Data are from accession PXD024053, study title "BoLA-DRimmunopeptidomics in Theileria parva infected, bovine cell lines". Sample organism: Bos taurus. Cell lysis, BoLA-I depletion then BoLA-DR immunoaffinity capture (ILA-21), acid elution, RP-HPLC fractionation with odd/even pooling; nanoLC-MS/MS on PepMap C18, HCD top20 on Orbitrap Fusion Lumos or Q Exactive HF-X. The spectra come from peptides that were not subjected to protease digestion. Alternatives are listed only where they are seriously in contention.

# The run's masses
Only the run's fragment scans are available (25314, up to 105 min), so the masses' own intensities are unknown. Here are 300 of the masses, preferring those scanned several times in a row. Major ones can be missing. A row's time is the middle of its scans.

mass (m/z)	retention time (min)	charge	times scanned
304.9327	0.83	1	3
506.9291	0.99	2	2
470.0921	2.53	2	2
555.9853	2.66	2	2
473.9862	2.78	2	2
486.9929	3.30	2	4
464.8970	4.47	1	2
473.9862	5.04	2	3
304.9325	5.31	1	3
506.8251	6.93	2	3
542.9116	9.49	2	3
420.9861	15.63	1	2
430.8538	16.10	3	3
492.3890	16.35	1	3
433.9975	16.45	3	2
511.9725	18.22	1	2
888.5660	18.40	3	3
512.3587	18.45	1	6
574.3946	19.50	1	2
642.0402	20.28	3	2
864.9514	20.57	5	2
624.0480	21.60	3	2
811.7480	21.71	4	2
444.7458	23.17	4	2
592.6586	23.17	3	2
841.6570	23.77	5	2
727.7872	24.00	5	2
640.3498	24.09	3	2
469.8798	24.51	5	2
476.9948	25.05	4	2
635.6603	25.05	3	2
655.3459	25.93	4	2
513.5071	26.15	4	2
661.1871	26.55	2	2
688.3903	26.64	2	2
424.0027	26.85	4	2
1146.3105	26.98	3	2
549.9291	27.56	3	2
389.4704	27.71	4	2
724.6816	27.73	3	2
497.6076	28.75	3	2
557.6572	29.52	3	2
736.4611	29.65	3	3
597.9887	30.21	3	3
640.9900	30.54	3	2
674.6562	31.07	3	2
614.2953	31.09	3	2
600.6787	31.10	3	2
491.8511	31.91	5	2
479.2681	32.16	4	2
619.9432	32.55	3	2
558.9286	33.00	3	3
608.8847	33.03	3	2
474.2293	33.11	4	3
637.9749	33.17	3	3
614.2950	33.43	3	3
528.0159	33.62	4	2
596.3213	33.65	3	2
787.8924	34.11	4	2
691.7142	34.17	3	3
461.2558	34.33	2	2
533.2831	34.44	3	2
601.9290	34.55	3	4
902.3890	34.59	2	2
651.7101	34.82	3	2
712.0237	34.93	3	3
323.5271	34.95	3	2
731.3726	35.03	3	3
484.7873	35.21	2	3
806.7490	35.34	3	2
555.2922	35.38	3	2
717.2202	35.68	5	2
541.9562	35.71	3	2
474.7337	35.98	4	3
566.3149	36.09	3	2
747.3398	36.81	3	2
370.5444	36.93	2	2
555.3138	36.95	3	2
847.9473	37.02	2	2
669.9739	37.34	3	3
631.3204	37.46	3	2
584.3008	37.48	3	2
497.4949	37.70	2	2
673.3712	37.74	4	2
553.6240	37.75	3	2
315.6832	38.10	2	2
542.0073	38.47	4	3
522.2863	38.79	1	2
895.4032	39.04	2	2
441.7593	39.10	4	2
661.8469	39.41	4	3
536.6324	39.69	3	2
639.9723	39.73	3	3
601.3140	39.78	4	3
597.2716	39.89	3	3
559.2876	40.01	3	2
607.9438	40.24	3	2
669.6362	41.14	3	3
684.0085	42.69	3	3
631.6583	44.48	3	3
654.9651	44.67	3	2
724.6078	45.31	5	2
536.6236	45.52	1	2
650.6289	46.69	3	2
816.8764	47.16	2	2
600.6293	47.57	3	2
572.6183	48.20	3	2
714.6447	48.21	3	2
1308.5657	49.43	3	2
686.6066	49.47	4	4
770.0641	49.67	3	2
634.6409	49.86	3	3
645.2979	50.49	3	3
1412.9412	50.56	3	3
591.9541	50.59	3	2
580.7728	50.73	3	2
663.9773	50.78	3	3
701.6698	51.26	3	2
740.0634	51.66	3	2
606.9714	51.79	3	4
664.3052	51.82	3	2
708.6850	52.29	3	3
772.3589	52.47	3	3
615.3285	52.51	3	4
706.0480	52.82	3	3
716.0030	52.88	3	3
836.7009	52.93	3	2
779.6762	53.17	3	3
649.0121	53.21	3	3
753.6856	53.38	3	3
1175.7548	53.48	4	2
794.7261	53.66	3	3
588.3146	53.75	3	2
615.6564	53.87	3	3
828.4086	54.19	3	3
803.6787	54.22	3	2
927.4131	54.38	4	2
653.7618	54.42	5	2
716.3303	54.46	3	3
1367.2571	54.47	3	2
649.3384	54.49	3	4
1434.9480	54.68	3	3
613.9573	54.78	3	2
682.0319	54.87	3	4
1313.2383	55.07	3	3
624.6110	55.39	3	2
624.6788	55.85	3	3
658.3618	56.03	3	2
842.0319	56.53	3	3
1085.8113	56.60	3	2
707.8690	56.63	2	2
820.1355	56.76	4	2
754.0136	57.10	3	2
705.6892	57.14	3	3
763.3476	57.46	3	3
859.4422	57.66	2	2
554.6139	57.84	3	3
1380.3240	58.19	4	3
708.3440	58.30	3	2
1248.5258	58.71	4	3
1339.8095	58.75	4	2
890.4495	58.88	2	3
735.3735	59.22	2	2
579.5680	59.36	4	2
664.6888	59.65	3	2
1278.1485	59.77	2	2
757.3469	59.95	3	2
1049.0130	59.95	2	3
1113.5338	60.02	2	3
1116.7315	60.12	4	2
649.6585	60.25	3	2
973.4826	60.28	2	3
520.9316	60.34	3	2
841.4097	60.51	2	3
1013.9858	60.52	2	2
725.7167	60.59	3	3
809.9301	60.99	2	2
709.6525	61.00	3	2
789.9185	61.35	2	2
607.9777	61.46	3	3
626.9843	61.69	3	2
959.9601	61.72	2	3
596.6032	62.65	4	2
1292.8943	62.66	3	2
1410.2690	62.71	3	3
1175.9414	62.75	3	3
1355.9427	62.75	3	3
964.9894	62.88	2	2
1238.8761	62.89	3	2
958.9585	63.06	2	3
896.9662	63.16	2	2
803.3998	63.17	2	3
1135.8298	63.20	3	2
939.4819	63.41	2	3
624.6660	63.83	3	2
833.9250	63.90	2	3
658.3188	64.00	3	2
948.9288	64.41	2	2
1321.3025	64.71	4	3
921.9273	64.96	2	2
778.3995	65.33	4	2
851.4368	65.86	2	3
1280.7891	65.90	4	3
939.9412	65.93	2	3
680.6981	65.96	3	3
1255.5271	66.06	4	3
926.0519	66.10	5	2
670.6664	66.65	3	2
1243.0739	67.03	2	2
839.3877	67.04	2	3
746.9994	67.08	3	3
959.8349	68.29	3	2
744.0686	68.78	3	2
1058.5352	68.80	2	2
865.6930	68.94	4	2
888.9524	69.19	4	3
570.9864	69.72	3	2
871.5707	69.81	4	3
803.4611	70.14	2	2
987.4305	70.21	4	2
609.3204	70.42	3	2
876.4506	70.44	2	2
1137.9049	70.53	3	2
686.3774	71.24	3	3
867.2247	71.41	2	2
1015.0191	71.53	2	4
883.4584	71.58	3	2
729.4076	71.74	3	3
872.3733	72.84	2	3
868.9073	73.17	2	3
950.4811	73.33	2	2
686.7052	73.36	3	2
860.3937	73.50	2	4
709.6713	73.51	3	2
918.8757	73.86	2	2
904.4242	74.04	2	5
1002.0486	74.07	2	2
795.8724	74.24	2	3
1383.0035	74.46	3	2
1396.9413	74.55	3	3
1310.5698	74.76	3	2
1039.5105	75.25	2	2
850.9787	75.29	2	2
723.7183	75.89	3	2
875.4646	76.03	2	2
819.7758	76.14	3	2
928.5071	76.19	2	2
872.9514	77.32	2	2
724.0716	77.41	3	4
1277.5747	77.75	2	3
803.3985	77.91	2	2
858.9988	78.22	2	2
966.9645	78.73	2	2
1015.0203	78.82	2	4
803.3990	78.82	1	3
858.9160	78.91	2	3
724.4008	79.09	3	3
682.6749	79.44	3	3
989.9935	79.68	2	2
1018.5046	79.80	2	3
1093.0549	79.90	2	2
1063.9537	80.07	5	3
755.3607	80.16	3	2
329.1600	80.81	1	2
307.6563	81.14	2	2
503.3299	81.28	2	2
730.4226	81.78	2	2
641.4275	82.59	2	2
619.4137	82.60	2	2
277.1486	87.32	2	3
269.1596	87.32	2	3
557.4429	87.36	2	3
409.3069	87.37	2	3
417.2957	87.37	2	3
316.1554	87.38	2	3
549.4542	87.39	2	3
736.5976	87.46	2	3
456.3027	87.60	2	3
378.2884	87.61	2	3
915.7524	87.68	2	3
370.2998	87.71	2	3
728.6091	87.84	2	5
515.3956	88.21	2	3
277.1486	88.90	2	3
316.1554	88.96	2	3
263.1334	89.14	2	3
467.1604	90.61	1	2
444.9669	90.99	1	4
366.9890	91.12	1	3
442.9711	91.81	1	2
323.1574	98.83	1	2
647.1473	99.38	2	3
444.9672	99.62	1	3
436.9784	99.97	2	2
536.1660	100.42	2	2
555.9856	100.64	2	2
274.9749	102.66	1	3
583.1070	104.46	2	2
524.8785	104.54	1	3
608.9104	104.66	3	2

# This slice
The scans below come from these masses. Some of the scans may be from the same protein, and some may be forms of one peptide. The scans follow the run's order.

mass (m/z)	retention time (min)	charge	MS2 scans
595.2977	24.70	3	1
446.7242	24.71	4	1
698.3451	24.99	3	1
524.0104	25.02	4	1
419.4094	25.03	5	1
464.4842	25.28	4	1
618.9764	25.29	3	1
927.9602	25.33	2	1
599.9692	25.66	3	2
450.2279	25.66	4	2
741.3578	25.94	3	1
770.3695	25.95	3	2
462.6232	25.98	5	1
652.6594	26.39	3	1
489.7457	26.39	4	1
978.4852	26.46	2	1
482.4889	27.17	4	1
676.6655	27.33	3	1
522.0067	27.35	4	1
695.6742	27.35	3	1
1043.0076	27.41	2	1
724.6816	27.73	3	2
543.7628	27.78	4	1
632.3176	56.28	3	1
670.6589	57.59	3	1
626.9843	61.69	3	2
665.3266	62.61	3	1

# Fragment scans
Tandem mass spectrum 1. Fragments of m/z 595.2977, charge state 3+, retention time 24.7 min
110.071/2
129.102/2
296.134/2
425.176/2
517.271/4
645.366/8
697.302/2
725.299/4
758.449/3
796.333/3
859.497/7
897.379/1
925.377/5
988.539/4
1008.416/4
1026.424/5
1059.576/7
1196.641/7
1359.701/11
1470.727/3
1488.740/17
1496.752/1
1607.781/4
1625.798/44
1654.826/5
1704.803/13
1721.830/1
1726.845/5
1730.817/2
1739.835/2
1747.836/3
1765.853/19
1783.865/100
Putative peptide: GTHEYHAETIKNVRE (99%)
Protein: Pyruvate kinase (PKM2, Q3ZC87)
Fragment annotation: 110.071 [H immonium]; 296.134 [b3]; 425.176 [b4]; 517.271 [y4]; 645.366 [y5]; 697.302 [a6]; 725.299 [b6]; 758.449 [y6]; 796.333 [b7]; 859.497 [y7]; 897.379 [a8]; 925.377 [b8]; 988.539 [y8]; 1008.416 [b9-H2O]; 1026.424 [b9]; 1059.576 [y9]; 1196.641 [y10]; 1359.701 [y11]; 1470.727 [y12-H2O]; 1488.740 [y12]; 1607.781 [y13-H2O]; 1625.798 [y13]; 1726.845 [y14]; 1783.865 [p]

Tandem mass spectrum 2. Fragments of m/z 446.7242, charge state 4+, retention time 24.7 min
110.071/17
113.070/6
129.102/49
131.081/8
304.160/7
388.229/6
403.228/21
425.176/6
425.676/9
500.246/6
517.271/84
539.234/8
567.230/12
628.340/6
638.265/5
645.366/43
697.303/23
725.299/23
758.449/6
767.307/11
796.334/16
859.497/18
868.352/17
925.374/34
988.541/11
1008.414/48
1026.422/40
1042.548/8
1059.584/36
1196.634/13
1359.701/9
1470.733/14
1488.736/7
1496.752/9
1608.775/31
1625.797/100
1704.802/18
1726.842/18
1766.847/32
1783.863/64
The same neutral mass as scan 1, at another charge and at about the same time. The peaks in common include scan 1's y7, y8, y9, y10, y11, y12, y13 and y14.
Putative peptide: GTHEYHAETIKNVRE (99%)
Protein: Pyruvate kinase (PKM2, Q3ZC87)
Fragment annotation: 110.071 [H immonium]; 131.081 [a2]; 304.160 [y2]; 403.228 [y3]; 425.176 [b4]; 500.246 [y4-NH3]; 517.271 [y4]; 567.230 [int HEYH]; 628.340 [y5-NH3]; 645.366 [y5]; 697.303 [a6]; 725.299 [b6]; 758.449 [y6]; 796.334 [b7]; 859.497 [y7]; 925.374 [b8]; 988.541 [y8]; 1008.414 [b9-H2O]; 1026.422 [b9]; 1042.548 [y9-NH3]; 1059.584 [y9]; 1196.634 [y10]; 1359.701 [y11]; 1470.733 [y12-H2O]; 1488.736 [y12]; 1608.775 [y13-NH3]; 1625.797 [y13]; 1726.842 [y14]; 1783.863 [p]

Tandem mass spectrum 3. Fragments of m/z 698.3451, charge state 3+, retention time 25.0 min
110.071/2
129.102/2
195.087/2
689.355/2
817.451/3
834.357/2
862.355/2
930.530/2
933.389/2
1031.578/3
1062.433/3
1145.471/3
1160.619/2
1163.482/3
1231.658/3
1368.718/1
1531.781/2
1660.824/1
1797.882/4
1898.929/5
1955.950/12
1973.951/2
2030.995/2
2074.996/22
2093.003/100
Putative peptide: HGTHEYHAETIKNVREAT (99%)
Protein: Pyruvate kinase (PKM2, Q3ZC87)
Fragment annotation: 110.071 [H immonium]; 195.087 [b2]; 689.355 [y6]; 817.451 [y7]; 834.357 [a7]; 862.355 [b7]; 930.530 [y8]; 933.389 [b8]; 1031.578 [y9]; 1062.433 [b9]; 1145.471 [b10-H2O]; 1160.619 [y10]; 1163.482 [b10]; 1231.658 [y11]; 1368.718 [y12]; 1531.781 [y13]; 1660.824 [y14]; 1797.882 [y15]; 1898.929 [y16]; 1955.950 [y17]; 1973.951 [b17]; 2093.003 [p]

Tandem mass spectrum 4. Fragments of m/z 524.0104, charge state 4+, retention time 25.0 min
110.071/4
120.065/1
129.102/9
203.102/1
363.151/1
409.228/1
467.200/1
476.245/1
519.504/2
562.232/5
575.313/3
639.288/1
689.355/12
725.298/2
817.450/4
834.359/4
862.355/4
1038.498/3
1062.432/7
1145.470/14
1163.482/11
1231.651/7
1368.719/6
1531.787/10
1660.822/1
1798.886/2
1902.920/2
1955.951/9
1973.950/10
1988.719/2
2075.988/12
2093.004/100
The same neutral mass as scan 3, at another charge and at about the same time. Recurring here: scan 3's b17, y6, y7, y11, y12, y13, y14 and y17.
Putative peptide: HGTHEYHAETIKNVREAT (99%)
Protein: Pyruvate kinase (PKM2, Q3ZC87)
Fragment annotation: 110.071 [H immonium]; 120.065 [y1]; 363.151 [b6²⁺]; 409.228 [y7²⁺]; 467.200 [b8²⁺]; 476.245 [y4]; 519.504 [p-H2O⁴⁺]; 562.232 [b5]; 575.313 [y5]; 689.355 [y6]; 725.298 [b6]; 817.450 [y7]; 834.359 [a7]; 862.355 [b7]; 1062.432 [b9]; 1145.470 [b10-H2O]; 1163.482 [b10]; 1231.651 [y11]; 1368.719 [y12]; 1531.787 [y13]; 1660.822 [y14]; 1902.920 [b16]; 1955.951 [y17]; 1973.950 [b17]; 2093.004 [p]

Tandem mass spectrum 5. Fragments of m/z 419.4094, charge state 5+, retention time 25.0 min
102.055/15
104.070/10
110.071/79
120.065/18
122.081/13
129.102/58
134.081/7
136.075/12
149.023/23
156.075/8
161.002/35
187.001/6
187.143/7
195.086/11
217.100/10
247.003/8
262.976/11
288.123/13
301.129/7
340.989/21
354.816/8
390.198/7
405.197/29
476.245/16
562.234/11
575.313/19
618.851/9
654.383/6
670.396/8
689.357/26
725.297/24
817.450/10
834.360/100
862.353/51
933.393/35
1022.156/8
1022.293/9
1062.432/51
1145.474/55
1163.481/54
Same neutral mass as scan 4, at another charge and at about the same time. The peaks in common include that scan's b7, b9, b10, y1, y4, y5, y6 and y7.
Putative peptide: HGTHEYHAETIKNVREAT (99%)
Protein: Pyruvate kinase (PKM2, Q3ZC87)
Fragment annotation: 102.055 [y1-H2O]; 110.071 [H immonium]; 120.065 [y1]; 136.075 [Y immonium]; 195.086 [b2]; 217.100 [b4²⁺]; 288.123 [b7³⁺]; 301.129 [int YH]; 354.816 [b9³⁺]; 476.245 [y4]; 562.234 [b5]; 575.313 [y5]; 689.357 [y6]; 725.297 [b6]; 817.450 [y7]; 834.360 [a7]; 862.353 [b7]; 933.393 [b8]; 1062.432 [b9]; 1145.474 [b10-H2O]; 1163.481 [b10]

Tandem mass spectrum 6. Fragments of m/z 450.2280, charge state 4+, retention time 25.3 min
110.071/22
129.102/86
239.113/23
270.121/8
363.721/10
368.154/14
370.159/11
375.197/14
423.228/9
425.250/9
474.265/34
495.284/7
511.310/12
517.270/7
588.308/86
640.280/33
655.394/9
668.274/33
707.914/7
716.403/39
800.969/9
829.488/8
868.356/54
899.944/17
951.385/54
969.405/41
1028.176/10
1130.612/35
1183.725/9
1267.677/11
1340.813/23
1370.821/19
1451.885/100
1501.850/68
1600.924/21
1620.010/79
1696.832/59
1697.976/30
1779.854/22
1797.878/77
Putative peptide: THEYHAETIKNVREA (99%)
Protein: Pyruvate kinase (PKM2, Q3ZC87)
Fragment annotation: 110.071 [H immonium]; 239.113 [b2]; 368.154 [b3]; 370.159 [b6²⁺]; 375.197 [y3]; 423.228 [y11³⁺]; 474.265 [y4]; 588.308 [y5]; 640.280 [a5]; 668.274 [b5]; 716.403 [y6]; 829.488 [y7]; 868.356 [b7]; 951.385 [b8-H2O]; 969.405 [b8]; 1130.612 [y10]; 1267.677 [y11]; 1696.832 [y14]; 1797.878 [p]

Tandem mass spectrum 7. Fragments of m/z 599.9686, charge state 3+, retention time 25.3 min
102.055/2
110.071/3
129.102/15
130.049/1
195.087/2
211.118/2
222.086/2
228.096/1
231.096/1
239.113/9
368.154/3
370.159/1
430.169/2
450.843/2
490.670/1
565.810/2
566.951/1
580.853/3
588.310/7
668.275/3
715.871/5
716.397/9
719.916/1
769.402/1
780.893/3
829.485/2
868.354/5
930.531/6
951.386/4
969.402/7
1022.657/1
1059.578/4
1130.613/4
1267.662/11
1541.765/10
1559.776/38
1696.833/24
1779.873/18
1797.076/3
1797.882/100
The same neutral mass as scan 6, in a different charge state and at about the same time. Recurring here: scan 6's b7, b8, y5, y6, y7, y10, y11 and y14.
Putative peptide: THEYHAETIKNVREA (99%)
Protein: Pyruvate kinase (PKM2, Q3ZC87)
Fragment annotation: 102.055 [E immonium]; 110.071 [H immonium]; 211.118 [a2]; 231.096 [int ET]; 239.113 [b2]; 368.154 [b3]; 370.159 [b6²⁺]; 430.169 [int HEY]; 565.810 [y10²⁺]; 588.310 [y5]; 668.275 [b5]; 715.871 [y12²⁺]; 716.397 [y6]; 829.485 [y7]; 868.354 [b7]; 930.531 [y8]; 951.386 [b8-H2O]; 969.402 [b8]; 1059.578 [y9]; 1130.613 [y10]; 1267.662 [y11]; 1541.765 [y13-H2O]; 1559.776 [y13]; 1696.833 [y14]; 1797.882 [p]

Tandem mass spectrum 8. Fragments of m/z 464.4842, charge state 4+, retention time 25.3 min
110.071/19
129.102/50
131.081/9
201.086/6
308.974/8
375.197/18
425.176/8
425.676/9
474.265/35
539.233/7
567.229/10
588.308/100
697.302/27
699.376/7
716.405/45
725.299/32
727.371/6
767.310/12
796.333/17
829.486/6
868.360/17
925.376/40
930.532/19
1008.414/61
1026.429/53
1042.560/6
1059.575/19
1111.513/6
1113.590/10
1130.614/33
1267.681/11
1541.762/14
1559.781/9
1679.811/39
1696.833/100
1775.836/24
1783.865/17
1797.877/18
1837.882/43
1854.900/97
Against scan 7, the neutral mass is about 57.02 Da heavier. Recurring here: that scan's y6, y7, y8, y9, y10, y11, y13 and y14. Shifted by that mass: scan 7's b3 to 425.176 (b4 here), b5 to 725.299 (b6 here), b7 to 925.376 (b8 here), b8 to 1026.429 (b9 here).
Putative peptide: GTHEYHAETIKNVREA (99%)
Protein: Pyruvate kinase (PKM2, Q3ZC87)
Fragment annotation: 110.071 [H immonium]; 131.081 [a2]; 201.086 [y2-H2O]; 375.197 [y3]; 425.176 [b4]; 474.265 [y4]; 567.229 [int HEYH]; 588.308 [y5]; 697.302 [a6]; 699.376 [y6-NH3]; 716.405 [y6]; 725.299 [b6]; 796.333 [b7]; 829.486 [y7]; 925.376 [b8]; 930.532 [y8]; 1008.414 [b9-H2O]; 1026.429 [b9]; 1059.575 [y9]; 1113.590 [y10-NH3]; 1130.614 [y10]; 1267.681 [y11]; 1541.762 [y13-H2O]; 1559.781 [y13]; 1679.811 [y14-NH3]; 1696.833 [y14]; 1797.877 [y15]; 1854.900 [p]

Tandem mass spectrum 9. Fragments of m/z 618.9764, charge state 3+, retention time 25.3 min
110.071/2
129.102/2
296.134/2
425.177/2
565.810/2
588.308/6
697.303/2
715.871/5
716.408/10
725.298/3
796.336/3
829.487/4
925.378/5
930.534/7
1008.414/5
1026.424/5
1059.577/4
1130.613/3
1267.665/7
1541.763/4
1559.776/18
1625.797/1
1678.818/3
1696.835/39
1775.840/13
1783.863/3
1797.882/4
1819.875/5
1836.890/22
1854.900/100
The same neutral mass as scan 8, in a different charge state and at about the same time. The peaks in common include that scan's y7, y8, y9, y10, y11, y13, y14 and y15.
Putative peptide: GTHEYHAETIKNVREA (99%)
Protein: Pyruvate kinase (PKM2, Q3ZC87)
Fragment annotation: 110.071 [H immonium]; 296.134 [b3]; 425.177 [b4]; 565.810 [y10²⁺]; 588.308 [y5]; 697.303 [a6]; 715.871 [y12²⁺]; 716.408 [y6]; 725.298 [b6]; 796.336 [b7]; 829.487 [y7]; 925.378 [b8]; 930.534 [y8]; 1008.414 [b9-H2O]; 1026.424 [b9]; 1059.577 [y9]; 1130.613 [y10]; 1267.665 [y11]; 1541.763 [y13-H2O]; 1559.776 [y13]; 1678.818 [y14-H2O]; 1696.835 [y14]; 1797.882 [y15]; 1854.900 [p]

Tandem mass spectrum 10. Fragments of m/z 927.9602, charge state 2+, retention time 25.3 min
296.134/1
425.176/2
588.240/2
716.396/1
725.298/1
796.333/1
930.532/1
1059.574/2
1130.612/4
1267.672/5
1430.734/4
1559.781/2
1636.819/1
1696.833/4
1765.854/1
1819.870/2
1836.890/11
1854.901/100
Same neutral mass as scan 9, at another charge and at about the same time. Shared peaks include that scan's b7, y6, y8, y9, y10, y11, y13 and y14.
Putative peptide: GTHEYHAETIKNVREA (99%)
Protein: Pyruvate kinase (PKM2, Q3ZC87)
Fragment annotation: 296.134 [b3]; 425.176 [b4]; 588.240 [b5]; 716.396 [y6]; 725.298 [b6]; 796.333 [b7]; 930.532 [y8]; 1059.574 [y9]; 1130.612 [y10]; 1267.672 [y11]; 1430.734 [y12]; 1559.781 [y13]; 1636.819 [b14]; 1696.833 [y14]; 1765.854 [b15]; 1854.901 [p]

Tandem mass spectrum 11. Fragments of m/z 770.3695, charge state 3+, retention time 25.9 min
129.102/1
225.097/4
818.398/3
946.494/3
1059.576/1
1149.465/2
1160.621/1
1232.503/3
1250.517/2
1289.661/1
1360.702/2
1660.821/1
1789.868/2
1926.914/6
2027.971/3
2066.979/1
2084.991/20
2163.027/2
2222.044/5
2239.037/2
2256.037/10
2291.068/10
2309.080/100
Putative peptide: SHGTHEYHAETIKNVREATE (99%)
Protein: Pyruvate kinase (PKM2, Q3ZC87)
Fragment annotation: 225.097 [b2]; 818.398 [y7]; 946.494 [y8]; 1059.576 [y9]; 1149.465 [b10]; 1160.621 [y10]; 1232.503 [b11-H2O]; 1250.517 [b11]; 1289.661 [y11]; 1360.702 [y12]; 1660.821 [y14]; 1789.868 [y15]; 1926.914 [y16]; 2027.971 [y17]; 2066.979 [y18-H2O]; 2084.991 [y18]; 2222.044 [y19]; 2309.080 [p]

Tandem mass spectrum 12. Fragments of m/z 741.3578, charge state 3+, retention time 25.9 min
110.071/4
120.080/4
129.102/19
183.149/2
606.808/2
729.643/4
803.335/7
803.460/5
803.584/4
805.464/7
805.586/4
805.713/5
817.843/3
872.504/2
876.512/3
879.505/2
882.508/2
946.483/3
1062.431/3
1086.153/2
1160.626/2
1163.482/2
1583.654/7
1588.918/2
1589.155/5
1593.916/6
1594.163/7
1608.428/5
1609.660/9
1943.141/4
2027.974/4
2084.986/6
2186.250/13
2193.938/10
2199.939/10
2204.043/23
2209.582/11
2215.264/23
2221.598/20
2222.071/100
Compared with scan 11, this peptide measures about 87.04 Da lighter. Recurring here: that scan's y8, y10, y17 and y18. Moved by the same mass: that scan's b10 to 1062.431 (b9 here), b11 to 1163.482 (b10 here).
Putative peptide: HGTHEYHAETIKNVREATE (90%)
Protein: Pyruvate kinase (PKM2, Q3ZC87)
Fragment annotation: 110.071 [H immonium]; 946.483 [y8]; 1062.431 [b9]; 1160.626 [y10]; 1163.482 [b10]; 2027.974 [y17]; 2084.986 [y18]

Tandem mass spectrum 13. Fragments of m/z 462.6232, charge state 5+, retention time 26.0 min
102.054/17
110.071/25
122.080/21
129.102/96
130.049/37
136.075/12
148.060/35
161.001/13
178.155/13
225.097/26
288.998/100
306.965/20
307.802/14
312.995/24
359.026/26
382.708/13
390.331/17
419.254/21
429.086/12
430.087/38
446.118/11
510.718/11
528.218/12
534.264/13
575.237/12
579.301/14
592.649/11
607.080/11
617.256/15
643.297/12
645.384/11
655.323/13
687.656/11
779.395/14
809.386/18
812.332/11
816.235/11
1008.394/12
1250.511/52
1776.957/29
Putative peptide: SHGTHEYHAETIKNVREATE (90%)
Protein: Pyruvate kinase (PKM2, Q3ZC87)
Fragment annotation: 102.054 [E immonium]; 110.071 [H immonium]; 130.049 [y1-H2O]; 136.075 [Y immonium]; 148.060 [y1]; 225.097 [b2]; 510.718 [b9²⁺]; 575.237 [b10²⁺]; 687.656 [b18³⁺]; 812.332 [b7]; 1250.511 [b11]

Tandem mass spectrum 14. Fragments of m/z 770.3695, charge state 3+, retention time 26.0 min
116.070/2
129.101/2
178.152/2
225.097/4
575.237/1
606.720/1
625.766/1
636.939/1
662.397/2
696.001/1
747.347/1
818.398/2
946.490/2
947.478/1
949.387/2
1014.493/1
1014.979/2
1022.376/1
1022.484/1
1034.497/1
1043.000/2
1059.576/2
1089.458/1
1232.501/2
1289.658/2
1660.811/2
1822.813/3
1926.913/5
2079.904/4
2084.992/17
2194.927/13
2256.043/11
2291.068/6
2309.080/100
The same precursor as scan 11 and at about the same time. Recurring here: that scan's b2, y7, y8, y9, y11, y14, y16 and y18.
Putative peptide: SHGTHEYHAETIKNVREATE (99%)
Protein: Pyruvate kinase (PKM2, Q3ZC87)
Fragment annotation: 225.097 [b2]; 575.237 [b10²⁺]; 625.766 [b11²⁺]; 818.398 [y7]; 946.490 [y8]; 949.387 [b8]; 1014.493 [y17²⁺]; 1022.484 [b18-NH3²⁺]; 1043.000 [y18²⁺]; 1059.576 [y9]; 1232.501 [b11-H2O]; 1289.658 [y11]; 1660.811 [y14]; 1926.913 [y16]; 2084.992 [y18]; 2309.080 [p]

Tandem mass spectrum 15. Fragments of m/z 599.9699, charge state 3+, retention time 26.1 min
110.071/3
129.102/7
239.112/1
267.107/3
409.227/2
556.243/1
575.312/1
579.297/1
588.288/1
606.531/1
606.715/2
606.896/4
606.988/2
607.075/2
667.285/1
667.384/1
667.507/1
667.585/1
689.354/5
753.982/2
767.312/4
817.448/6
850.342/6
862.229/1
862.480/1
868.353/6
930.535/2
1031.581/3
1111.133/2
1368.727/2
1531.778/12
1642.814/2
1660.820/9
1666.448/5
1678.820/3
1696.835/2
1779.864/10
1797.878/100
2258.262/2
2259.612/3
Against scan 5, this peptide measures about 295.12 Da lighter. Shared peaks include that scan's y5, y6 and y7. Shifted by that mass: scan 5's b5 to 267.107 (b2 here), b9 to 767.312 (b6 here), b10 to 868.353 (b7 here).
Putative peptide: HEYHAETIKNVREAT (99%)
Protein: Pyruvate kinase (PKM2, Q3ZC87)
Fragment annotation: 110.071 [H immonium]; 239.112 [a2]; 267.107 [b2]; 409.227 [y7²⁺]; 575.312 [y5]; 689.354 [y6]; 767.312 [b6]; 817.448 [y7]; 850.342 [b7-H2O]; 868.353 [b7]; 930.535 [y8]; 1031.581 [y9]; 1368.727 [y12]; 1531.778 [y13]; 1642.814 [y14-H2O]; 1660.820 [y14]; 1678.820 [b14]; 1797.878 [p]

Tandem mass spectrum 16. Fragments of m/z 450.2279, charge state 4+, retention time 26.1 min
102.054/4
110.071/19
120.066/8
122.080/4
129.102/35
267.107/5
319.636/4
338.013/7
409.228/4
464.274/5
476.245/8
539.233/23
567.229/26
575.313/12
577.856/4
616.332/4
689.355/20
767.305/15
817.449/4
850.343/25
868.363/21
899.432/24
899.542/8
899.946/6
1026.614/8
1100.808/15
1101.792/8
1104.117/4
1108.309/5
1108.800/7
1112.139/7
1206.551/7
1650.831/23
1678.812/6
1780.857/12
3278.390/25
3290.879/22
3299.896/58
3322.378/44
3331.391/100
Same neutral mass as scan 15, at another charge and at about the same time. Recurring here: scan 15's b2, b6, b7, b14, y5, y6, y7 and y7²⁺.
Putative peptide: HEYHAETIKNVREAT (99%)
Protein: Pyruvate kinase (PKM2, Q3ZC87)
Fragment annotation: 102.054 [y1-H2O]; 110.071 [H immonium]; 120.066 [y1]; 267.107 [b2]; 319.636 [b5²⁺]; 409.228 [y7²⁺]; 476.245 [y4]; 539.233 [a4]; 567.229 [b4]; 575.313 [y5]; 616.332 [y11²⁺]; 689.355 [y6]; 767.305 [b6]; 817.449 [y7]; 850.343 [b7-H2O]; 868.363 [b7]; 1206.551 [b10-NH3]; 1650.831 [a14]; 1678.812 [b14]

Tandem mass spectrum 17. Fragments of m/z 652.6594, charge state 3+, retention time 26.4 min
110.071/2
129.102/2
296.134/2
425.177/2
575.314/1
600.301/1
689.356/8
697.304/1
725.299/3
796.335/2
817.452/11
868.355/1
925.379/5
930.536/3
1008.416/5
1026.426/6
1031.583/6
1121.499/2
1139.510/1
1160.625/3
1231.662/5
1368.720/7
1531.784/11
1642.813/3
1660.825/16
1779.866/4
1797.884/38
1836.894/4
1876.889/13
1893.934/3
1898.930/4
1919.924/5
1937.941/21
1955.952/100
Compared with scan 8, the neutral mass is about 101.05 Da heavier. Recurring here: that scan's b4, b6, b7, b8 and b9. Shifted by that mass: scan 8's y4 to 575.314 (y5 here), y5 to 689.356 (y6 here), y6 to 817.452 (y7 here), y7 to 930.536 (y8 here), y8 to 1031.583 (y9 here).
Putative peptide: GTHEYHAETIKNVREAT (99%)
Protein: Pyruvate kinase (PKM2, Q3ZC87)
Fragment annotation: 110.071 [H immonium]; 296.134 [b3]; 425.177 [b4]; 575.314 [y5]; 689.356 [y6]; 697.304 [a6]; 725.299 [b6]; 796.335 [b7]; 817.452 [y7]; 925.379 [b8]; 930.536 [y8]; 1008.416 [b9-H2O]; 1026.426 [b9]; 1031.583 [y9]; 1121.499 [b10-H2O]; 1139.510 [b10]; 1160.625 [y10]; 1231.662 [y11]; 1368.720 [y12]; 1531.784 [y13]; 1642.813 [y14-H2O]; 1660.825 [y14]; 1779.866 [y15-H2O]; 1797.884 [y15]; 1836.894 [b16]; 1898.930 [y16]; 1955.952 [p]

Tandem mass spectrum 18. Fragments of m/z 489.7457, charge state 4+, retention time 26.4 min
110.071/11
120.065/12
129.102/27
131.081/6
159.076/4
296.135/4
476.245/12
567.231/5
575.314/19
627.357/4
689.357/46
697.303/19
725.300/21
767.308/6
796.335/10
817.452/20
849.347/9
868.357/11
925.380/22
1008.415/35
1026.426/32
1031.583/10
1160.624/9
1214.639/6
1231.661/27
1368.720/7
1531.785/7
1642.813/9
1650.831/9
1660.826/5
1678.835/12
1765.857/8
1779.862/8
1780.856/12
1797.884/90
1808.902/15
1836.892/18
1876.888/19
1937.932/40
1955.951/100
Same neutral mass as scan 17, at another charge and at about the same time. The peaks in common include that scan's y7, y9, y10, y11, y12, y13, y14 and y15.
Putative peptide: GTHEYHAETIKNVREAT (99%)
Protein: Pyruvate kinase (PKM2, Q3ZC87)
Fragment annotation: 110.071 [H immonium]; 120.065 [y1]; 131.081 [a2]; 159.076 [b2]; 296.135 [b3]; 476.245 [y4]; 567.231 [int HEYH]; 575.314 [y5]; 689.357 [y6]; 697.303 [a6]; 725.300 [b6]; 796.335 [b7]; 817.452 [y7]; 925.380 [b8]; 1008.415 [b9-H2O]; 1026.426 [b9]; 1031.583 [y9]; 1160.624 [y10]; 1214.639 [y11-NH3]; 1231.661 [y11]; 1368.720 [y12]; 1531.785 [y13]; 1642.813 [y14-H2O]; 1660.826 [y14]; 1765.857 [b15]; 1779.862 [y15-H2O]; 1780.856 [y15-NH3]; 1797.884 [y15]; 1808.902 [a16]; 1836.892 [b16]; 1955.951 [p]

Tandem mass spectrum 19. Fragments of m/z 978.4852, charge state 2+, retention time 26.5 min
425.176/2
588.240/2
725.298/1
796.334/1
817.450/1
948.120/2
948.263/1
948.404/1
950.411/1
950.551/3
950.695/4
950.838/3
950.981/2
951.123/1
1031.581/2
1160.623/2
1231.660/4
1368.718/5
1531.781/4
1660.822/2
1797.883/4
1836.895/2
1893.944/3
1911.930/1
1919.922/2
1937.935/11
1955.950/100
The same neutral mass as scan 17, in a different charge state and at about the same time. Shared peaks include that scan's y7, y9, y10, y11, y12, y13, y14 and y15.
Putative peptide: GTHEYHAETIKNVREAT (99%)
Protein: Pyruvate kinase (PKM2, Q3ZC87)
Fragment annotation: 425.176 [b4]; 588.240 [b5]; 725.298 [b6]; 796.334 [b7]; 817.450 [y7]; 1031.581 [y9]; 1160.623 [y10]; 1231.660 [y11]; 1368.718 [y12]; 1531.781 [y13]; 1660.822 [y14]; 1797.883 [y15]; 1836.895 [b16]; 1955.950 [p]

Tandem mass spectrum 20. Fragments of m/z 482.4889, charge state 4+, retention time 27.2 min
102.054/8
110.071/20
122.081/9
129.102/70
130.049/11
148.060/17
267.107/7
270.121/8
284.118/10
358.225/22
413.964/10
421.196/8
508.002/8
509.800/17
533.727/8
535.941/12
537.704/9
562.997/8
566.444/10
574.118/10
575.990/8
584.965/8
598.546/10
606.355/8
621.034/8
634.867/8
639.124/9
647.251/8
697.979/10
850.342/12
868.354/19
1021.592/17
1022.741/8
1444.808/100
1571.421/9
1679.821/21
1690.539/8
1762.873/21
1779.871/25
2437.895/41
Putative peptide: HEYHAETIKNVREATE (90%)
Protein: Pyruvate kinase (PKM2, Q3ZC87)
Fragment annotation: 102.054 [E immonium]; 110.071 [H immonium]; 130.049 [y1-H2O]; 148.060 [y1]; 267.107 [b2]; 284.118 [b4²⁺]; 850.342 [b7-H2O]; 868.354 [b7]; 1779.871 [b15]

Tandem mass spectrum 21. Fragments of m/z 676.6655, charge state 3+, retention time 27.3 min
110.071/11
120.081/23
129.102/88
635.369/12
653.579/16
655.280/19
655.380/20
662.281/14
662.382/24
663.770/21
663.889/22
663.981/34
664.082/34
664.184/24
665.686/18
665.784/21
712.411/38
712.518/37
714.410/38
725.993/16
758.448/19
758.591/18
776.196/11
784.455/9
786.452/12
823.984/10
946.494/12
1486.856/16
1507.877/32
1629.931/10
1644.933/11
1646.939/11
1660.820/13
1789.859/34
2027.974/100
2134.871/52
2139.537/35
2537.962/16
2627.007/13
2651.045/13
Relative to scan 11, this peptide measures about 281.11 Da lighter. The peaks in common include that scan's y8, y14 and y15.
Putative peptide: THEYHAETIKNVREATE (60%)
Protein: Pyruvate kinase (PKM2, Q3ZC87), if the peptide is right
Fragment annotation: 110.071 [H immonium]; 946.494 [y8]; 1660.820 [y14]; 1789.859 [y15]; 2027.974 [p]

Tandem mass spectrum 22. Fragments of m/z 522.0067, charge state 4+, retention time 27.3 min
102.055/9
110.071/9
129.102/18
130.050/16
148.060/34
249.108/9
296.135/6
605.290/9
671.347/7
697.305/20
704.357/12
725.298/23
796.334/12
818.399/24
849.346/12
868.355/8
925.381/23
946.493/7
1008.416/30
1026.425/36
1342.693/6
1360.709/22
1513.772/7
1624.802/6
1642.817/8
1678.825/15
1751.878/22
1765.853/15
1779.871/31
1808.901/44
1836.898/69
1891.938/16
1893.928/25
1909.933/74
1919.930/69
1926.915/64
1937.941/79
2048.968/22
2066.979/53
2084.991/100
Relative to scan 17, this peptide measures about 129.04 Da heavier. Recurring here: scan 17's b3, b6, b7, b8, b9 and b16. Shifted by that mass: scan 17's y5 to 704.357 (y6 here), y6 to 818.399 (y7 here), y7 to 946.493 (y8 here), y11 to 1360.709 (y12 here), y15 to 1926.915 (y16 here).
Putative peptide: GTHEYHAETIKNVREATE (99%)
Protein: Pyruvate kinase (PKM2, Q3ZC87)
Fragment annotation: 102.055 [E immonium]; 110.071 [H immonium]; 130.050 [y1-H2O]; 148.060 [y1]; 249.108 [y2]; 296.135 [b3]; 605.290 [y5]; 697.305 [a6]; 704.357 [y6]; 725.298 [b6]; 796.334 [b7]; 818.399 [y7]; 925.381 [b8]; 946.493 [y8]; 1008.416 [b9-H2O]; 1026.425 [b9]; 1342.693 [y12-H2O]; 1360.709 [y12]; 1642.817 [y14-H2O]; 1765.853 [b15]; 1808.901 [a16]; 1836.898 [b16]; 1919.930 [b17-H2O]; 1926.915 [y16]; 1937.941 [b17]; 2084.991 [p]

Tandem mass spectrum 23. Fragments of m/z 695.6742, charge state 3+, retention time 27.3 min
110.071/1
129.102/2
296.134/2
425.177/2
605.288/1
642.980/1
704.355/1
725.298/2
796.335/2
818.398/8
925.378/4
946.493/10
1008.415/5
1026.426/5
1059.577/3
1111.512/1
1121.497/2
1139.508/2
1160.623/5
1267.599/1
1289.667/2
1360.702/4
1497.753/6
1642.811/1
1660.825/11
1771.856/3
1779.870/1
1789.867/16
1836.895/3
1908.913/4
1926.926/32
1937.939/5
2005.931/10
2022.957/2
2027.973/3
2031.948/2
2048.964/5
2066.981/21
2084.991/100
The same neutral mass as scan 22, at another charge and at about the same time. Shared peaks include that scan's b16, b17, y5, y6, y7, y8, y12 and y16.
Putative peptide: GTHEYHAETIKNVREATE (99%)
Protein: Pyruvate kinase (PKM2, Q3ZC87)
Fragment annotation: 110.071 [H immonium]; 296.134 [b3]; 425.177 [b4]; 605.288 [y5]; 642.980 [y16³⁺]; 704.355 [y6]; 725.298 [b6]; 796.335 [b7]; 818.398 [y7]; 925.378 [b8]; 946.493 [y8]; 1008.415 [b9-H2O]; 1026.426 [b9]; 1059.577 [y9]; 1111.512 [a10]; 1121.497 [b10-H2O]; 1139.508 [b10]; 1160.623 [y10]; 1267.599 [b11]; 1289.667 [y11]; 1360.702 [y12]; 1497.753 [y13]; 1642.811 [y14-H2O]; 1660.825 [y14]; 1771.856 [y15-H2O]; 1789.867 [y15]; 1836.895 [b16]; 1908.913 [y16-H2O]; 1926.926 [y16]; 1937.939 [b17]; 2027.973 [y17]; 2084.991 [p]

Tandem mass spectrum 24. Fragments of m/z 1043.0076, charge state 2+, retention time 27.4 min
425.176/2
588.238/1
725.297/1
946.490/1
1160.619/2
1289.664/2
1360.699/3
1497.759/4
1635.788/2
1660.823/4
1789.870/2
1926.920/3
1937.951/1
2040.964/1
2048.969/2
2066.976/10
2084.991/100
Same neutral mass as scan 23, at another charge and at about the same time. The peaks in common include scan 23's y8, y10, y11, y12, y13, y14, y15 and y16.
Putative peptide: GTHEYHAETIKNVREATE (99%)
Protein: Pyruvate kinase (PKM2, Q3ZC87)
Fragment annotation: 425.176 [b4]; 588.238 [b5]; 725.297 [b6]; 946.490 [y8]; 1160.619 [y10]; 1289.664 [y11]; 1360.699 [y12]; 1497.759 [y13]; 1660.823 [y14]; 1789.870 [y15]; 1926.920 [y16]; 1937.951 [b17]; 2084.991 [p]

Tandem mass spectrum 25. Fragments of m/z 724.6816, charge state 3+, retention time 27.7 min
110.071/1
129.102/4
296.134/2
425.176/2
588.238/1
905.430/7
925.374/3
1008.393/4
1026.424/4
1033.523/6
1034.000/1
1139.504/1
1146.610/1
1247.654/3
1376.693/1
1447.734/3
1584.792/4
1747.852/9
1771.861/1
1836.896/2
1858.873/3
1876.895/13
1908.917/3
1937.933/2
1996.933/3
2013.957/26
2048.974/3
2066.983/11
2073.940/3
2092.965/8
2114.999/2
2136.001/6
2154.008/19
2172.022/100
Compared with scan 23, this peptide measures about 87.02 Da heavier. Shared peaks include scan 23's b3, b4, b8, b9, b10, b16 and b17. Moved by the same mass: scan 23's y7 to 905.430 (y8 here), y8 to 1033.523 (y9 here), y9 to 1146.610 (y10 here), y10 to 1247.654 (y11 here), y11 to 1376.693 (y12 here).
Putative peptide: GTHEYHAETIKNVREATES (99%)
Protein: Pyruvate kinase (PKM2, Q3ZC87)
Fragment annotation: 110.071 [H immonium]; 296.134 [b3]; 425.176 [b4]; 588.238 [b5]; 905.430 [y8]; 925.374 [b8]; 1026.424 [b9]; 1033.523 [y9]; 1034.000 [b18²⁺]; 1139.504 [b10]; 1146.610 [y10]; 1247.654 [y11]; 1376.693 [y12]; 1447.734 [y13]; 1584.792 [y14]; 1747.852 [y15]; 1836.896 [b16]; 1858.873 [y16-H2O]; 1876.895 [y16]; 1937.933 [b17]; 1996.933 [y17-NH3]; 2013.957 [y17]; 2048.974 [b18-H2O]; 2066.983 [b18]; 2114.999 [y18]; 2172.022 [p]

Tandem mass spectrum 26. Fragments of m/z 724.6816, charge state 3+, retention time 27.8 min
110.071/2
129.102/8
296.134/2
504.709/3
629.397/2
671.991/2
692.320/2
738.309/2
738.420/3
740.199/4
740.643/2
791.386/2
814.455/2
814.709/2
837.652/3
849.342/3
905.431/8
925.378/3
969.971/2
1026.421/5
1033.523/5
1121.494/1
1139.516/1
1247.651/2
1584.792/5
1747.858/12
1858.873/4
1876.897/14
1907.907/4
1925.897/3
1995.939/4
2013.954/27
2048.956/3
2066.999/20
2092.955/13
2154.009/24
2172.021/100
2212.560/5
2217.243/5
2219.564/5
The same precursor as scan 25 and at about the same time. Shared peaks include that scan's b18, y8, y9, y11, y14, y15, y16 and y17.
Putative peptide: GTHEYHAETIKNVREATES (99%)
Protein: Pyruvate kinase (PKM2, Q3ZC87)
Fragment annotation: 110.071 [H immonium]; 296.134 [b3]; 504.709 [b9-H2O²⁺]; 671.991 [y17³⁺]; 692.320 [y6]; 791.386 [y7]; 905.431 [y8]; 925.378 [b8]; 1026.421 [b9]; 1033.523 [y9]; 1121.494 [b10-H2O]; 1139.516 [b10]; 1247.651 [y11]; 1584.792 [y14]; 1747.858 [y15]; 1858.873 [y16-H2O]; 1876.897 [y16]; 1995.939 [y17-H2O]; 2013.954 [y17]; 2048.956 [b18-H2O]; 2066.999 [b18]; 2172.021 [p]

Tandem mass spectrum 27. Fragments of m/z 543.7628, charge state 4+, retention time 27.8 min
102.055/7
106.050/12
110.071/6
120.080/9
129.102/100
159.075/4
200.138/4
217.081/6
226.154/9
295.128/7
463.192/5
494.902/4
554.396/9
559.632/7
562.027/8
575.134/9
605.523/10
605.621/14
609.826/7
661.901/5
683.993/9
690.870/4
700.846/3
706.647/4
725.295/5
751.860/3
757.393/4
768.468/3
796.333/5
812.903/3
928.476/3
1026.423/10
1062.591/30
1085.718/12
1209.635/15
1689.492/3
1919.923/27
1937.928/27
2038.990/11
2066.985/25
Same neutral mass as scan 25, in a different charge state and at about the same time. The peaks in common include that scan's b9, b17 and b18.
Putative peptide: GTHEYHAETIKNVREATES (90%)
Protein: Pyruvate kinase (PKM2, Q3ZC87)
Fragment annotation: 102.055 [E immonium]; 106.050 [y1]; 110.071 [H immonium]; 159.075 [b2]; 217.081 [y2-H2O]; 463.192 [b8²⁺]; 725.295 [b6]; 796.333 [b7]; 1026.423 [b9]; 1919.923 [b17-H2O]; 1937.928 [b17]; 2038.990 [a18]; 2066.985 [b18]

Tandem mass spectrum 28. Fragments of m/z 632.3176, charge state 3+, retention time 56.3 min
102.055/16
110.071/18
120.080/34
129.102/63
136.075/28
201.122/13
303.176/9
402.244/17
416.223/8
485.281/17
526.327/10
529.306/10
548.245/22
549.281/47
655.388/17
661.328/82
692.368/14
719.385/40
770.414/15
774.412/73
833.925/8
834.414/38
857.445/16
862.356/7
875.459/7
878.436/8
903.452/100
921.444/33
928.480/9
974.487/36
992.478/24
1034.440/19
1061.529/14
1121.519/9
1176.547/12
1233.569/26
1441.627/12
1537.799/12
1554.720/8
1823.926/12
Putative peptide: RFDEILEASDGIM(ox)VARG (99%)
Protein: Pyruvate kinase (PKM2, Q3ZC87)
Fragment annotation: 102.055 [E immonium]; 120.080 [F immonium]; 303.176 [y3]; 402.244 [y4]; 485.281 [y5-CH4SO]; 548.245 [b4]; 549.281 [y5]; 655.388 [y7-CH4SO]; 661.328 [b5]; 719.385 [y7]; 770.414 [y8-CH4SO]; 774.412 [b6]; 834.414 [y8]; 857.445 [y9-CH4SO]; 875.459 [a7]; 903.452 [b7]; 921.444 [y9]; 928.480 [y10-CH4SO]; 974.487 [b8]; 992.478 [y10]; 1061.529 [b9]; 1121.519 [y11]; 1176.547 [b10]; 1233.569 [b11]

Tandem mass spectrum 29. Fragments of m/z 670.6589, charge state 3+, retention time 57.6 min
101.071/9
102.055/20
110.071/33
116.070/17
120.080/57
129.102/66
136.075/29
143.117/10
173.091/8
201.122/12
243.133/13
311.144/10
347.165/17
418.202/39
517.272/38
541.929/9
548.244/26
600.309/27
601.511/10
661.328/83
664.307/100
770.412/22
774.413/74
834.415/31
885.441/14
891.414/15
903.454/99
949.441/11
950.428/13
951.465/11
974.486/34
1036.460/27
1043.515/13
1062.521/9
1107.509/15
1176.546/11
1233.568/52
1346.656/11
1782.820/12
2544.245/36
Compared with scan 28, the neutral mass is about 115.02 Da heavier. The peaks in common include scan 28's b4, b5, b6, b7, b8, b10 and b11. Shifted by that mass: scan 28's y3 to 418.202 (y4 here), y4 to 517.272 (y5 here), y5 to 664.307 (y6 here), y7 to 834.415 (y8 here), y8 to 949.441 (y9 here).
Putative peptide: RFDEILEASDGIM(ox)VARGD (99%)
Protein: Pyruvate kinase (PKM2, Q3ZC87)
Fragment annotation: 102.055 [E immonium]; 120.080 [F immonium]; 243.133 [int EI]; 347.165 [y3]; 418.202 [y4]; 517.272 [y5]; 548.244 [b4]; 600.309 [y6-CH4SO]; 661.328 [b5]; 664.307 [y6]; 770.412 [y8-CH4SO]; 774.413 [b6]; 834.415 [y8]; 885.441 [b7-H2O]; 903.454 [b7]; 949.441 [y9]; 974.486 [b8]; 1036.460 [y10]; 1043.515 [b9-H2O]; 1107.509 [y11]; 1176.546 [b10]; 1233.568 [b11]; 1346.656 [b12]

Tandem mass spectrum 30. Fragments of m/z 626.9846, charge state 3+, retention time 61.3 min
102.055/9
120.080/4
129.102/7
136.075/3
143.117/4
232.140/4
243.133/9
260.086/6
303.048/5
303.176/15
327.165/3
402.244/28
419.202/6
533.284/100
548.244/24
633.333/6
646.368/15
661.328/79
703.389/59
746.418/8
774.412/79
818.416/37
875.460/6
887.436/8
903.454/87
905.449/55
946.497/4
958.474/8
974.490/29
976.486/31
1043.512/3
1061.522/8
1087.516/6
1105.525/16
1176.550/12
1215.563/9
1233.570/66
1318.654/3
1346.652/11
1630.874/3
Relative to scan 28, the neutral mass is about 16.00 Da lighter. Recurring here: that scan's b6, b7, b8, b9, b10, b11, y3 and y4. Moved by the same mass: that scan's y5 to 533.284, y7 to 703.389, y8 to 818.416, y9 to 905.449, y10 to 976.486.
Putative peptide: RFDEILEASDGIMVARG (99%)
Protein: Pyruvate kinase (PKM2, Q3ZC87)
Fragment annotation: 102.055 [E immonium]; 120.080 [F immonium]; 232.140 [y2]; 243.133 [int EI]; 260.086 [int SDG]; 303.176 [y3]; 402.244 [y4]; 419.202 [b3]; 533.284 [y5]; 548.244 [b4]; 633.333 [a5]; 646.368 [y6]; 661.328 [b5]; 703.389 [y7]; 746.418 [a6]; 774.412 [b6]; 818.416 [y8]; 875.460 [a7]; 887.436 [y9-H2O]; 903.454 [b7]; 905.449 [y9]; 946.497 [a8]; 958.474 [y10-H2O]; 974.490 [b8]; 976.486 [y10]; 1043.512 [b9-H2O]; 1061.522 [b9]; 1087.516 [y11-H2O]; 1105.525 [y11]; 1176.550 [b10]; 1215.563 [b11-H2O]; 1233.570 [b11]; 1318.654 [a12]; 1346.652 [b12]

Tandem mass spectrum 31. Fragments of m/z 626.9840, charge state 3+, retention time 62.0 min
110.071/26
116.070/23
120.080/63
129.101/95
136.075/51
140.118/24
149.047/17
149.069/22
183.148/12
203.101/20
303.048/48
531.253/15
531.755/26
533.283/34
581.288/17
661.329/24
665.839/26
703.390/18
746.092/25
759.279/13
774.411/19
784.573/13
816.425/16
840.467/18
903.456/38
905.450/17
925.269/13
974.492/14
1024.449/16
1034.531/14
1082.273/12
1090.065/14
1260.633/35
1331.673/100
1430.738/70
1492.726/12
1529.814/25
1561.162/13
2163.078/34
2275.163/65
Same precursor as scan 30. Shared peaks include scan 30's b5, b6, b7, b8, y5, y7 and y9.
Putative peptide: RFDEILEASDGIMVARG (90%)
Protein: Pyruvate kinase (PKM2, Q3ZC87)
Fragment annotation: 120.080 [F immonium]; 533.283 [y5]; 661.329 [b5]; 703.390 [y7]; 774.411 [b6]; 903.456 [b7]; 905.450 [y9]; 974.492 [b8]

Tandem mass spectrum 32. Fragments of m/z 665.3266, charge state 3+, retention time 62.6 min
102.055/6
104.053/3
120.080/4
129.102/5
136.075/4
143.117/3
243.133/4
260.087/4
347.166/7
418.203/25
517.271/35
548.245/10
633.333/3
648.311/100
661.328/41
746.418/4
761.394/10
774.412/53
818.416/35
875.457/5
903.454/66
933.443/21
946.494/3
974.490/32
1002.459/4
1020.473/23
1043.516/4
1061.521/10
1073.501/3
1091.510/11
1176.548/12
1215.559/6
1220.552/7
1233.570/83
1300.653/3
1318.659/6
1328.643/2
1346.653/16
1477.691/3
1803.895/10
Against scan 29, the neutral mass is about 16.00 Da lighter. Recurring here: that scan's b7, b8, b10, b11, b12, y3, y4 and y5. Shifted by that mass: scan 29's y6 to 648.311, y8 to 818.416, y9 to 933.443, y10 to 1020.473, y11 to 1091.510.
Putative peptide: RFDEILEASDGIMVARGD (99%)
Protein: Pyruvate kinase (PKM2, Q3ZC87)
Fragment annotation: 102.055 [E immonium]; 104.053 [M immonium]; 120.080 [F immonium]; 243.133 [int EI]; 260.087 [int SDG]; 347.166 [y3]; 418.203 [y4]; 517.271 [y5]; 548.245 [b4]; 633.333 [a5]; 648.311 [y6]; 661.328 [b5]; 746.418 [a6]; 761.394 [y7]; 774.412 [b6]; 818.416 [y8]; 875.457 [a7]; 903.454 [b7]; 933.443 [y9]; 946.494 [a8]; 974.490 [b8]; 1002.459 [y10-H2O]; 1020.473 [y10]; 1043.516 [b9-H2O]; 1061.521 [b9]; 1073.501 [y11-H2O]; 1091.510 [y11]; 1176.548 [b10]; 1215.559 [b11-H2O]; 1220.552 [y12]; 1233.570 [b11]; 1318.659 [a12]; 1328.643 [b12-H2O]; 1346.653 [b12]; 1477.691 [b13]; 1803.895 [b16]

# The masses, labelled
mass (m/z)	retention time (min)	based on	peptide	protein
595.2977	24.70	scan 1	GTHEYHAETIKNVRE	PKM2
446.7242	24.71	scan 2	GTHEYHAETIKNVRE	PKM2
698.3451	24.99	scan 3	HGTHEYHAETIKNVREAT	PKM2
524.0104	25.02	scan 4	HGTHEYHAETIKNVREAT	PKM2
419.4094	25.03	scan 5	HGTHEYHAETIKNVREAT	PKM2
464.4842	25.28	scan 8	GTHEYHAETIKNVREA	PKM2
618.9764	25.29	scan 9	GTHEYHAETIKNVREA	PKM2
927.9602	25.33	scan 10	GTHEYHAETIKNVREA	PKM2
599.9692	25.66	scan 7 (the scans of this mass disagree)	THEYHAETIKNVREA	PKM2
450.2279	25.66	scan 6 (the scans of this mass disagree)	THEYHAETIKNVREA	PKM2
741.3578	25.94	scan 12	HGTHEYHAETIKNVREATE	PKM2
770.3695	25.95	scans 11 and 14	SHGTHEYHAETIKNVREATE	PKM2
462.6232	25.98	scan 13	SHGTHEYHAETIKNVREATE	PKM2
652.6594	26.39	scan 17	GTHEYHAETIKNVREAT	PKM2
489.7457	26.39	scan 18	GTHEYHAETIKNVREAT	PKM2
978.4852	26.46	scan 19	GTHEYHAETIKNVREAT	PKM2
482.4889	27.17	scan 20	HEYHAETIKNVREATE	PKM2
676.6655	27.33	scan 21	THEYHAETIKNVREATE (uncertain)	PKM2, if the peptide is right
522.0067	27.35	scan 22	GTHEYHAETIKNVREATE	PKM2
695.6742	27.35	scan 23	GTHEYHAETIKNVREATE	PKM2
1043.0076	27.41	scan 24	GTHEYHAETIKNVREATE	PKM2
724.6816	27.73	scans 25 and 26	GTHEYHAETIKNVREATES	PKM2
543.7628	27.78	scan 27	GTHEYHAETIKNVREATES	PKM2
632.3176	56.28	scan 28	RFDEILEASDGIM(ox)VARG	PKM2
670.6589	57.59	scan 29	RFDEILEASDGIM(ox)VARGD	PKM2
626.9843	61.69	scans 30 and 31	RFDEILEASDGIMVARG	PKM2
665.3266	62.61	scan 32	RFDEILEASDGIMVARGD	PKM2

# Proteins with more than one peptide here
- Scans 1, 2, 3, 4, 5, 6, 7, 8, 9, 10, 11, 12, 13, 14, 15, 16, 17, 18, 19, 20, 22, 23, 24, 25, 26, 27, 28, 29, 30, 31 and 32: 13 peptides of Pyruvate kinase (PKM2, Q3ZC87). These scans cover residues 111-131 and 313-330 of its 565 residues. Scan 21 may belong here too.